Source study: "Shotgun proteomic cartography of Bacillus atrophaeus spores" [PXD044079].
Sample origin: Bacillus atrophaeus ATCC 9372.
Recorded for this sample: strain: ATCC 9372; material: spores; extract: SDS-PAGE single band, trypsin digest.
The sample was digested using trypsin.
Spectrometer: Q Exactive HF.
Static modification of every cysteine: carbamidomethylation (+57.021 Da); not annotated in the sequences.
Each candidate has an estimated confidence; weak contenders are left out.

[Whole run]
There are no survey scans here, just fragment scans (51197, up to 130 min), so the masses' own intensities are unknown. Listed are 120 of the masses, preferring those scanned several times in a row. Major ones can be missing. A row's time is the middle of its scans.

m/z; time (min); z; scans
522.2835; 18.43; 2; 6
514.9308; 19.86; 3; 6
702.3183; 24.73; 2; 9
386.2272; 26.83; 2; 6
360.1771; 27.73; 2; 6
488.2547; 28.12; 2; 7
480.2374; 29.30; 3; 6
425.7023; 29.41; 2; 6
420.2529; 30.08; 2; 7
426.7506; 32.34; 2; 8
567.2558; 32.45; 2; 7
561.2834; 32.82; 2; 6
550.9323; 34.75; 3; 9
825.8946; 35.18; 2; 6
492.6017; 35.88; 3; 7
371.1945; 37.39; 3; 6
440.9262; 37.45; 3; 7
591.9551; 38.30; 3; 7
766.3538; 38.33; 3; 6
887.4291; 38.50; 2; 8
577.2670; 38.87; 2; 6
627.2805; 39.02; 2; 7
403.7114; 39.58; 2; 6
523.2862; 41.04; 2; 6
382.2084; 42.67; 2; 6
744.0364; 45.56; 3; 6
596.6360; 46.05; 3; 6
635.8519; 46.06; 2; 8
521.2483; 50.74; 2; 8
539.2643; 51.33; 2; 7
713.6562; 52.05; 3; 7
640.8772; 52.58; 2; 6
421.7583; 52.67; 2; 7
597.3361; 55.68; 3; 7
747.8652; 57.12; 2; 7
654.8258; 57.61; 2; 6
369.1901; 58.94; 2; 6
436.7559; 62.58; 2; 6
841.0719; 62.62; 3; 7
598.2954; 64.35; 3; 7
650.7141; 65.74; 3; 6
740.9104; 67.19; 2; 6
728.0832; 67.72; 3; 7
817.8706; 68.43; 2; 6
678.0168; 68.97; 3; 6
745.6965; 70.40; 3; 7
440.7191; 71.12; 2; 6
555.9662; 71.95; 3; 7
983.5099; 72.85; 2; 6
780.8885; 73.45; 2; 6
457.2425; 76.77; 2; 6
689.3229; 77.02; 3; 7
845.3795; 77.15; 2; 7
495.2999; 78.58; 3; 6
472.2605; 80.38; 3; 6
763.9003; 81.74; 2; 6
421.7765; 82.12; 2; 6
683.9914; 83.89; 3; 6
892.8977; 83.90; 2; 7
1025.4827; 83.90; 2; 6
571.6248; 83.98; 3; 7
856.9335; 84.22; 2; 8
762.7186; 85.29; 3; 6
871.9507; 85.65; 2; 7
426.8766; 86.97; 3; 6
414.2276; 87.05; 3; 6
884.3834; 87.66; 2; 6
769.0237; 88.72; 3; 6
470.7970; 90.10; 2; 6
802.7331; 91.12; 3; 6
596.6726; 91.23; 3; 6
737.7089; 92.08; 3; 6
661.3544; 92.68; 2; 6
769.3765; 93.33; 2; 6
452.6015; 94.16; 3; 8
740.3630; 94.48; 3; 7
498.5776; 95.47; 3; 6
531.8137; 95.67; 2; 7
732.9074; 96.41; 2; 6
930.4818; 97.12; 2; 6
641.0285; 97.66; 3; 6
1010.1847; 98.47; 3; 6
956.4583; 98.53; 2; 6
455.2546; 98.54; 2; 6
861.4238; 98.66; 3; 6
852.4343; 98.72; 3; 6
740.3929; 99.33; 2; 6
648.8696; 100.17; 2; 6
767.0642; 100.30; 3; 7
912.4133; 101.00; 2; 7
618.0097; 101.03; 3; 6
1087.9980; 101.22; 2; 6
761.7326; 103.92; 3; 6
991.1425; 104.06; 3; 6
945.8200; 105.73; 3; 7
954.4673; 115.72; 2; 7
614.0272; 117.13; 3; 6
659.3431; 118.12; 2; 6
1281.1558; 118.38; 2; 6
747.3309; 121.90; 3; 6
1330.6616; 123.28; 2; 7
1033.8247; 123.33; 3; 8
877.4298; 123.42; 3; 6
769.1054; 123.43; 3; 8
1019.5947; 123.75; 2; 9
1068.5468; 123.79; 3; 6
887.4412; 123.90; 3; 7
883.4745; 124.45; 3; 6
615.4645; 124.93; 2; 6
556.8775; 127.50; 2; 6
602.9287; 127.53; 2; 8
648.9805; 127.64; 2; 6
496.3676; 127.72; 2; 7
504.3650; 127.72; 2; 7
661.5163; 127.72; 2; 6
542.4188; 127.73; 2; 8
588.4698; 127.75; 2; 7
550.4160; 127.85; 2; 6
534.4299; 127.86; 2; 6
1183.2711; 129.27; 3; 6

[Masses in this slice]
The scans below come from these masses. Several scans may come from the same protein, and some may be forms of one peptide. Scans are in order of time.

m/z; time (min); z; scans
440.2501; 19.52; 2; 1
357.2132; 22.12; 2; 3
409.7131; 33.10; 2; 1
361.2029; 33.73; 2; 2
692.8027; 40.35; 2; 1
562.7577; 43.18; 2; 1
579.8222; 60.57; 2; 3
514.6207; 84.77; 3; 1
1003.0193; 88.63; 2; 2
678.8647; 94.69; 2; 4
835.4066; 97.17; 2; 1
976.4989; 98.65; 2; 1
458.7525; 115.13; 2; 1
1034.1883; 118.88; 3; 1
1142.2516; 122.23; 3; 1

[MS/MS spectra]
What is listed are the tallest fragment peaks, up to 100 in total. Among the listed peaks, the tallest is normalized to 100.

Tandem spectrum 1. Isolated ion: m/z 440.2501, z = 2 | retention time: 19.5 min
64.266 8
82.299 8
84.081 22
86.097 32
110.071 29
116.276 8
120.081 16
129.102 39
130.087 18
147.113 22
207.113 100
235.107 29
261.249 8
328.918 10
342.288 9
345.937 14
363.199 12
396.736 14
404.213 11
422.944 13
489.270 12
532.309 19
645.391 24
Candidates, best first:
1. SFLKQEK, 99%
Interpreted peaks: 147.113 is y1, 404.213 is y3, 532.309 is y4, 645.391 is y5, 396.736 is y6 2+, 235.107 is b2, 129.102 is y1-H2O, 130.087 is y1-NH3, 207.113 is a2, 84.081 is imm(K-NH3), 86.097 is imm(L/I), 120.081 is imm(F)

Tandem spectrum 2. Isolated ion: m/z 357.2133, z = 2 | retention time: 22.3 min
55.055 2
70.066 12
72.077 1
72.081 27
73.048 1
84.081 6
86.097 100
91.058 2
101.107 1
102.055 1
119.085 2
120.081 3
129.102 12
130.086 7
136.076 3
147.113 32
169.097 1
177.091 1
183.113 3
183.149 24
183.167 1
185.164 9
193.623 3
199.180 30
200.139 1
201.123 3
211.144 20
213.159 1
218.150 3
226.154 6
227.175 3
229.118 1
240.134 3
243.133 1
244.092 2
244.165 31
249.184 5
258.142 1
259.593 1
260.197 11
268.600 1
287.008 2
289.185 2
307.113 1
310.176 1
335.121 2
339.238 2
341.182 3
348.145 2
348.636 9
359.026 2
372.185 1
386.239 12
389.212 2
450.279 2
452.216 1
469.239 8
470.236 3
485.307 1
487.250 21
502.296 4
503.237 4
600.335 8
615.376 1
Candidates, best first:
1. EVVPAAK, 98%
Interpreted peaks: 147.113 is y1, 218.150 is y2, 289.185 is y3, 386.239 is y4, 193.623 is y4 2+, 485.307 is y5, 229.118 is b2, 129.102 is y1-H2O, 130.086 is y1-NH3, 200.139 is y2-H2O, 310.176 is b3-H2O, 102.055 is a1, 201.123 is a2, 240.134 is int(PAA), 70.066 is imm(P), 72.081 is imm(V), 84.081 is imm(K-NH3), 101.107 is imm(K)

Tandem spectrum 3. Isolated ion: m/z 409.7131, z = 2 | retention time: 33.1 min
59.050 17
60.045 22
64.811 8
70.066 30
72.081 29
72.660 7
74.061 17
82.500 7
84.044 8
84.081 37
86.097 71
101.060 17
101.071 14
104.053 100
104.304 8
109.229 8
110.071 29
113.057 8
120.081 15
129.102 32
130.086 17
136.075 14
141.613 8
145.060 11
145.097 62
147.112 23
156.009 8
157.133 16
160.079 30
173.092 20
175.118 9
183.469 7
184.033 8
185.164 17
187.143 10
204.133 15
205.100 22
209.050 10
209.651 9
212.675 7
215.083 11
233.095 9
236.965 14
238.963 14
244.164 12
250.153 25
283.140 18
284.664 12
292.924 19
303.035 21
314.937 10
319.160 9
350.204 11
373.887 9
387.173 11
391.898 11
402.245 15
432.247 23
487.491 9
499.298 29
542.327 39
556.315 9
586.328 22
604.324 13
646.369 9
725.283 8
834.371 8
Candidates, best first:
1. MTSPGIGR, 99%
Interpreted peaks: 175.118 is y1, 402.245 is y4, 499.298 is y5, 250.153 is y5 2+, 586.328 is y6, 233.095 is b2, 284.664 is y6-H2O 2+, 215.083 is b2-H2O, 205.100 is a2, 60.045 is imm(S), 70.066 is imm(P), 74.061 is imm(T), 86.097 is imm(L/I), 104.053 is imm(M)

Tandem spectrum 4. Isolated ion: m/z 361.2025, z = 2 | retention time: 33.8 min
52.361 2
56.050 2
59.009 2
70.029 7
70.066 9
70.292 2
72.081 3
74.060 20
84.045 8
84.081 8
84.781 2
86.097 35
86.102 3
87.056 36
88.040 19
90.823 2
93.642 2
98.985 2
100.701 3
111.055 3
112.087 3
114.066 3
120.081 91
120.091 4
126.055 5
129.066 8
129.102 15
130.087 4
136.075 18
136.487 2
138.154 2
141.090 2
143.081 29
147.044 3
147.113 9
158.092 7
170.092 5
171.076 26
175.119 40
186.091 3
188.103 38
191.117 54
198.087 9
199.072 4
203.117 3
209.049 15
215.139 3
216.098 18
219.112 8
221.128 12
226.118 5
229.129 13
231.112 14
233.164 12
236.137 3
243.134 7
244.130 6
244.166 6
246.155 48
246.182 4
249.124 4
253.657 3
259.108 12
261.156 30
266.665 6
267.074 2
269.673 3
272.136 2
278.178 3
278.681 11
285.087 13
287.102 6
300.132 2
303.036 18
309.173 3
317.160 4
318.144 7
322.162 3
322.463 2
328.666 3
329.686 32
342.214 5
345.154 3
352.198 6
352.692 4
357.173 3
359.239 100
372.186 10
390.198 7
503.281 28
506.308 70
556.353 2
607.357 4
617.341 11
Candidates, best first: no reliable match

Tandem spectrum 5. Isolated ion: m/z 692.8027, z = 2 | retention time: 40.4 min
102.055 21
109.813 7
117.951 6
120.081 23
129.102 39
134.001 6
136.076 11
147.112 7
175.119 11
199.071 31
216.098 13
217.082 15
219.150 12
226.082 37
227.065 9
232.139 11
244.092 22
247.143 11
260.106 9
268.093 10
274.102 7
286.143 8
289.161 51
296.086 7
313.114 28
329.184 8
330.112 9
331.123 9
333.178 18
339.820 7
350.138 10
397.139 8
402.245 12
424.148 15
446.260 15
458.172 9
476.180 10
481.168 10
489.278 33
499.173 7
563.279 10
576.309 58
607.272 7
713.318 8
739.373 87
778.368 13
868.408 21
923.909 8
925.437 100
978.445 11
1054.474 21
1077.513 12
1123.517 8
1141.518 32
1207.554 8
Candidates, best first:
1. ENSEGEYSSIGGR, 99%
Interpreted peaks: 175.119 is y1, 232.139 is y2, 289.161 is y3, 402.245 is y4, 489.278 is y5, 576.309 is y6, 739.373 is y7, 868.408 is y8, 925.437 is y9, 1054.474 is y10, 1141.518 is y11, 244.092 is b2, 331.123 is b3, 226.082 is b2-H2O, 227.065 is b2-NH3, 313.114 is b3-H2O, 499.173 is b5-H2O, 102.055 is a1, 216.098 is a2, 199.071 is int(SE-H2O), 217.082 is int(SE), 274.102 is int(SEG), 136.076 is imm(Y)
Another precursor seems to contribute: TKEMLEHEVEASQTEGTR, 3+, precursor 692.33. Ions: 563.279 is y5, 778.368 is y7, 978.445 is y9, 1077.513 is y10

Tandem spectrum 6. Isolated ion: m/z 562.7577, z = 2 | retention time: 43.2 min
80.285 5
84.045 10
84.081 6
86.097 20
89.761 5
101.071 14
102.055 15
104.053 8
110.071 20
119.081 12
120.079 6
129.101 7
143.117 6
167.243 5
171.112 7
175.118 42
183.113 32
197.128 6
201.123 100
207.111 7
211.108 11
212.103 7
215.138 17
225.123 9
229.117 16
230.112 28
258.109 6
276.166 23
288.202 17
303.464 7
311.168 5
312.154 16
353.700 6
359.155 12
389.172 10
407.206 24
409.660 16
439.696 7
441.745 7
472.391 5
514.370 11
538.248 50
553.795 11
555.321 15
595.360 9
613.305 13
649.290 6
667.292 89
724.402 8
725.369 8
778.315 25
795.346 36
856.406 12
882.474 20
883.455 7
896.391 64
Candidates, best first:
1. EVTQEMMTR, 99%
Interpreted peaks: 175.118 is y1, 276.166 is y2, 407.206 is y3, 538.248 is y4, 667.292 is y5, 795.346 is y6, 896.391 is y7, 229.117 is b2, 778.315 is y6-NH3, 389.172 is y6-H2O 2+, 439.696 is y7-H2O 2+, 211.108 is b2-H2O, 312.154 is b3-H2O, 102.055 is a1, 201.123 is a2, 212.103 is int(TQ-H2O), 230.112 is int(TQ), 258.109 is int(QE), 359.155 is int(TQE), 84.045 is imm(E-H2O), 101.071 is imm(Q), 104.053 is imm(M)

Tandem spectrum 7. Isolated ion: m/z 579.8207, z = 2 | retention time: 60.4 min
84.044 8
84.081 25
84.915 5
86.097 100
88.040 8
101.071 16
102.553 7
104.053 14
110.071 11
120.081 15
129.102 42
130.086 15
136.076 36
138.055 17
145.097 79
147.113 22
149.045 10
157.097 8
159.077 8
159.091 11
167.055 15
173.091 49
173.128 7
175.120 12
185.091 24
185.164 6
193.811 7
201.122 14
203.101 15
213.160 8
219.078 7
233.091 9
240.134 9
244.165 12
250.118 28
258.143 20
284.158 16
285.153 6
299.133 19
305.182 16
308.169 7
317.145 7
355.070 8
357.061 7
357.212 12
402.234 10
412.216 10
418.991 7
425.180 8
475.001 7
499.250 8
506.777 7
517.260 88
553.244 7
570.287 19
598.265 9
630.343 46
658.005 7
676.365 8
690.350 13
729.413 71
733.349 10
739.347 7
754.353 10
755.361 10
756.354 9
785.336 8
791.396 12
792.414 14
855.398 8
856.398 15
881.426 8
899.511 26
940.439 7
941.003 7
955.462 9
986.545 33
Candidates, best first:
1. TASGIVLPDSAK, 99%
Interpreted peaks: 147.113 is y1, 305.182 is y3, 517.260 is y5, 630.343 is y6, 729.413 is y7, 899.511 is y9, 986.545 is y10, 173.091 is b2, 317.145 is b4, 129.102 is y1-H2O, 130.086 is y1-NH3, 201.122 is y2-NH3, 499.250 is y5-H2O, 299.133 is b4-H2O, 412.216 is b5-H2O, 145.097 is a2, 159.077 is int(AS), 185.164 is int(IV-CO), 213.160 is int(IV), 240.134 is int(SGI-H2O), 258.143 is int(SGI), 357.212 is int(SGIV), 84.081 is imm(K-NH3), 86.097 is imm(L/I), 88.040 is imm(D)

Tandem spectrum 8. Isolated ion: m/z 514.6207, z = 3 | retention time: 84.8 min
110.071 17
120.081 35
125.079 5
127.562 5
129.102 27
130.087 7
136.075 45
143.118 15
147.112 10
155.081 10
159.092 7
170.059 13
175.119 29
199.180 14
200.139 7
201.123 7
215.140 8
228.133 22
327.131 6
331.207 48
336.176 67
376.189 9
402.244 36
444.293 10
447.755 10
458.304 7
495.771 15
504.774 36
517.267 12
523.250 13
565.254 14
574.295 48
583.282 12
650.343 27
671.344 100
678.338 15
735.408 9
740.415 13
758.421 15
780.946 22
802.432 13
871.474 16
Candidates, best first:
1. MKLNIASLPGDGIGR, 99%
Interpreted peaks: 175.119 is y1, 402.244 is y4, 517.267 is y5, 574.295 is y6, 671.344 is y7, 336.176 is y7 2+, 758.421 is b7, 740.415 is b7-H2O, 504.774 is b10-NH3 2+, 155.081 is int(PG), 200.139 is int(LN-CO), 201.123 is int(SL), 228.133 is int(LN), 327.131 is int(PGDG)

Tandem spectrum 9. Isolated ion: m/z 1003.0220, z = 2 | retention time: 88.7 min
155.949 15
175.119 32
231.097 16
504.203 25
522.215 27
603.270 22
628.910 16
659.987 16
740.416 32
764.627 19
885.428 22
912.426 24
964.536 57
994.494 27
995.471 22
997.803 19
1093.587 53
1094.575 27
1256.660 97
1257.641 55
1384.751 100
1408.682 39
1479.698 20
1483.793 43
Candidates, best first:
1. YAGTEVKYEGTEYLILR, 90%
Interpreted peaks: 175.119 is y1, 964.536 is y8, 1093.587 is y9, 1256.660 is y10, 1384.751 is y11, 1483.793 is y12, 522.215 is b5, 504.203 is b5-H2O, 603.270 is b6-H2O, 994.494 is prec-NH3 2+, 231.097 is int(TE)

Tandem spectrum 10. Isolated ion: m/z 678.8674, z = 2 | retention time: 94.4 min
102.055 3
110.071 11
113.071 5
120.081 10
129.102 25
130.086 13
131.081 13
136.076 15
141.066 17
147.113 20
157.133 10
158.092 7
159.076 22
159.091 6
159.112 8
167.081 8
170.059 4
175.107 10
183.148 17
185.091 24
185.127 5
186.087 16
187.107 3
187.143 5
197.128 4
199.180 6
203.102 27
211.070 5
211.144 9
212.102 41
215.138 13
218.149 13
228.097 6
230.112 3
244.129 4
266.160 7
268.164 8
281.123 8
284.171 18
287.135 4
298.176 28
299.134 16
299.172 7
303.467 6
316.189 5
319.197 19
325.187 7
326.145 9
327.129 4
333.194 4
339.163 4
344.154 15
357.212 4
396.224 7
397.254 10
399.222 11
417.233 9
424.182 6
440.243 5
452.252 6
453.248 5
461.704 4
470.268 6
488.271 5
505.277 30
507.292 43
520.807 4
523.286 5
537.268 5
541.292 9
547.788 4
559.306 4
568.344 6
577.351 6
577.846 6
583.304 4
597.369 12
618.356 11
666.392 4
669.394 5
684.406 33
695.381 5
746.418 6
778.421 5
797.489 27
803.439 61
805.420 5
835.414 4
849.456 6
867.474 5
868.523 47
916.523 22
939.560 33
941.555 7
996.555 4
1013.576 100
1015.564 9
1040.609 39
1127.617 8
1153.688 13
Candidates, best first:
1. GTANPLGQIWTAK, 99%
Interpreted peaks: 147.113 is y1, 218.149 is y2, 319.197 is y3, 505.277 is y4, 618.356 is y5, 746.418 is y6, 803.439 is y7, 916.523 is y8, 1013.576 is y9, 507.292 is y9 2+, 1127.617 is y10, 159.076 is b2, 230.112 is b3, 344.154 is b4, 129.102 is y1-H2O, 130.086 is y1-NH3, 996.555 is y9-NH3, 141.066 is b2-H2O, 212.102 is b3-H2O, 326.145 is b4-H2O, 327.129 is b4-NH3, 424.182 is b5-NH3, 537.268 is b6-NH3, 131.081 is a2, 268.164 is int(PLG), 287.135 is int(TAN), 299.172 is int(LGQ), 325.187 is int(NPL), 396.224 is int(ANPL), 695.381 is int(PLGQIW), 159.091 is imm(W)
Another precursor seems to contribute: TTLTAAISTVLHK, 2+, precursor 678.40. Ions: 203.102 is b2, 284.171 is y2, 397.254 is y3, 417.233 is b4, 488.271 is b5, 559.306 is b6, 597.369 is y5, 684.406 is y6, 797.489 is y7, 868.523 is y8, 939.560 is y9, 1040.609 is y10, 1153.688 is y11

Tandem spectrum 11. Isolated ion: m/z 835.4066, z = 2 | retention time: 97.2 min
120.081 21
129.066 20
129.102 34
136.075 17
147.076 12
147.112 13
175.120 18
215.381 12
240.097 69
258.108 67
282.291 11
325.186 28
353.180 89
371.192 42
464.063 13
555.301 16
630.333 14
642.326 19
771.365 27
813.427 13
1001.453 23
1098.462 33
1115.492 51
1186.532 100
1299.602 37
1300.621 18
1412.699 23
Candidates, best first:
1. EQLLANTEESNFFK, 99%
Interpreted peaks: 147.112 is y1, 642.326 is y5, 771.365 is y6, 1001.453 is y8, 1115.492 is y9, 1186.532 is y10, 1299.602 is y11, 1412.699 is y12, 258.108 is b2, 371.192 is b3, 129.102 is y1-H2O, 1098.462 is y9-NH3, 240.097 is b2-H2O, 353.180 is b3-H2O, 120.081 is imm(F)

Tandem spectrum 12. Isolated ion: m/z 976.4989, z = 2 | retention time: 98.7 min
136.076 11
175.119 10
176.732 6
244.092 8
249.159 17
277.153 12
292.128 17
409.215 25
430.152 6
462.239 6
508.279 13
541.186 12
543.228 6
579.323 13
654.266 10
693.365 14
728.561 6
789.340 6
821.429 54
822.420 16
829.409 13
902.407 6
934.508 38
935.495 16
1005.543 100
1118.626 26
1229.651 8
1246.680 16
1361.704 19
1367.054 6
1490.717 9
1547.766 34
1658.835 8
Candidates, best first:
1. IYQGEDQIAIQNAVFSR, 99%
Interpreted peaks: 175.119 is y1, 409.215 is y3, 508.279 is y4, 579.323 is y5, 693.365 is y6, 821.429 is y7, 934.508 is y8, 1005.543 is y9, 1118.626 is y10, 1246.680 is y11, 1361.704 is y12, 1547.766 is y14, 277.153 is b2, 462.239 is b4, 1229.651 is y11-NH3, 1658.835 is y15-NH3, 829.409 is y15-H2O 2+, 249.159 is a2, 244.092 is int(DQ), 292.128 is int(YQ), 430.152 is int(QGED), 136.076 is imm(Y)

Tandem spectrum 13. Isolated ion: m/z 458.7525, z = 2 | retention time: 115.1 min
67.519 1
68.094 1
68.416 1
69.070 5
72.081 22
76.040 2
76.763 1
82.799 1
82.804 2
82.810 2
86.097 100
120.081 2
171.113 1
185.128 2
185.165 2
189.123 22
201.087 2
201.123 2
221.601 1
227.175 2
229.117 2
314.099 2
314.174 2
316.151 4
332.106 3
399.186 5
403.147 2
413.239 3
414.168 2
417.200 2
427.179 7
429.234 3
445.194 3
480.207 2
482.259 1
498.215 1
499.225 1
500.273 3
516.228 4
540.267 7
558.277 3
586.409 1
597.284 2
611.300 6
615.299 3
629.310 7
Candidates, best first:
1. ESDILAVIG, 99%
Interpreted peaks: 76.040 is y1, 189.123 is y2, 332.106 is b3, 445.194 is b4, 558.277 is b5, 629.310 is b6, 171.113 is y2-H2O, 314.099 is b3-H2O, 427.179 is b4-H2O, 540.267 is b5-H2O, 611.300 is b6-H2O, 417.200 is a4, 185.128 is int(LA), 201.123 is int(DI-CO), 227.175 is int(IL), 229.117 is int(DI), 316.151 is int(SDI), 413.239 is int(DILA), 429.234 is int(SDIL), 72.081 is imm(V), 86.097 is imm(L/I)

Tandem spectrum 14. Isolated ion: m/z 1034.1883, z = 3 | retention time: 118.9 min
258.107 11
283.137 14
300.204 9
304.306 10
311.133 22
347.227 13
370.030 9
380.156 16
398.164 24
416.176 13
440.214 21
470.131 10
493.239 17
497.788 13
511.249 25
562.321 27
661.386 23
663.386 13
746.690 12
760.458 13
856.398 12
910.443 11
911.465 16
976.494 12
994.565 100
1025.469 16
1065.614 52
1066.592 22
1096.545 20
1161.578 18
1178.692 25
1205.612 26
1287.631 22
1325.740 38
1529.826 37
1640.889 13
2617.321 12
Candidates, best first:
1. EAGASLYSLQEMYQGFFLAPHVVSQSLK, 90%
Interpreted peaks: 347.227 is y3, 562.321 is y5, 661.386 is y6, 760.458 is y7, 994.565 is y9, 497.788 is y9 2+, 1065.614 is y10, 1178.692 is y11, 1325.740 is y12, 663.386 is y12 2+, 1529.826 is y14, 976.494 is y17 2+, 1161.578 is y20 2+, 258.107 is b3, 416.176 is b5, 1640.889 is y15-NH3, 1096.545 is y19-NH3 2+, 311.133 is b4-H2O, 398.164 is b5-H2O, 511.249 is b6-H2O

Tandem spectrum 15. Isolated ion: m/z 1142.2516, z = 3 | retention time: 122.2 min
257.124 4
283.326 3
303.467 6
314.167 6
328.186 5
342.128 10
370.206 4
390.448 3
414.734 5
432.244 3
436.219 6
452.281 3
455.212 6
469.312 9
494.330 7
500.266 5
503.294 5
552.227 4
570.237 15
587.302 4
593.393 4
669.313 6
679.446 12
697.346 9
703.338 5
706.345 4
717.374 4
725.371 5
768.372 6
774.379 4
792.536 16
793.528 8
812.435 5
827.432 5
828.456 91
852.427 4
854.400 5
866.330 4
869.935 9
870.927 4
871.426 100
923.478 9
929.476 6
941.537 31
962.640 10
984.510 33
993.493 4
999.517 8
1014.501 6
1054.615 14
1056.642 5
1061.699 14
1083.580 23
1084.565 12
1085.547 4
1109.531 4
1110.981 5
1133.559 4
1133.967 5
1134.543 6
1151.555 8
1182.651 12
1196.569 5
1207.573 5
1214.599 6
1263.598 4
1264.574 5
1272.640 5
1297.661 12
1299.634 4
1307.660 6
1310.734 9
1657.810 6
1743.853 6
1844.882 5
Candidates, best first:
1. LGVTSGSATAFSEELGTEEFVQQLLPEVQVTR at M+2, 60%
Interpreted peaks: 503.294 is y4, 828.456 is y7, 414.734 is y7 2+, 941.537 is y8, 1054.615 is y9, 1310.734 is y11, 827.432 is b10-H2O, 370.206 is int(QQL)

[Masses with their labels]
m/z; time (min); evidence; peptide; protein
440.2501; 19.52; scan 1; SFLKQEK; 1-phosphofructokinase (A0ABM5LVM1)
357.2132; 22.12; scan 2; EVVPAAK; D-malate dehydrogenase (decarboxylating) (A0ABN3ZI31)
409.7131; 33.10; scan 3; MTSPGIGR; C-S lyase (A0ABM5LWK0)
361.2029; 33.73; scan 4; unassigned; -
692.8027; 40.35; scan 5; ENSEGEYSSIGGR; D-malate dehydrogenase (decarboxylating) (A0ABN3ZI31)
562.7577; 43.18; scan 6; EVTQEMMTR; D-malate dehydrogenase (decarboxylating) (A0ABN3ZI31)
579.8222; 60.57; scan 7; TASGIVLPDSAK; groES
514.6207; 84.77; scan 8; MKLNIASLPGDGIGR; D-malate dehydrogenase (decarboxylating) (A0ABN3ZI31)
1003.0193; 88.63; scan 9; YAGTEVKYEGTEYLILR; groES
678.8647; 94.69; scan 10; GTANPLGQIWTAK; D-malate dehydrogenase (decarboxylating) (A0ABN3ZI31)
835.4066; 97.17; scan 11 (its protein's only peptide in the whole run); EQLLANTEESNFFK; Efflux transporter (A0ABN3Z6P5) (rests on one peptide)
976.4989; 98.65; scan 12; IYQGEDQIAIQNAVFSR; D-malate dehydrogenase (decarboxylating) (A0ABN3ZI31)
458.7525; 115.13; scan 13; ESDILAVIG; groES
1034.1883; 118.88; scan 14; EAGASLYSLQEMYQGFFLAPHVVSQSLK; C-S lyase (A0ABM5LWK0)
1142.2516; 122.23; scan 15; LGVTSGSATAFSEELGTEEFVQQLLPEVQVTR at M+2 (uncertain); 1-phosphofructokinase (A0ABM5LVM1), if the peptide is right

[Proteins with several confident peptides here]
- Scans 2, 5, 6, 8, 10 and 12: 6 peptides of D-malate dehydrogenase (decarboxylating) (BATR1942_18405, A0ABN3ZI31). These scans cover residues 1-22, 130-159, 287-299 and 339-347 of its 351 residues.
- Scans 3 and 14: 2 peptides of C-S lyase (BATR1942_06530, A0ABM5LWK0). These scans cover residues 261-296 of its 421 residues.
- Scans 7, 9 and 13: 3 peptides of Co-chaperonin GroES (groES, A0ABM5LTG4). These scans cover residues 20-31 and 69-94 of its 94 residues.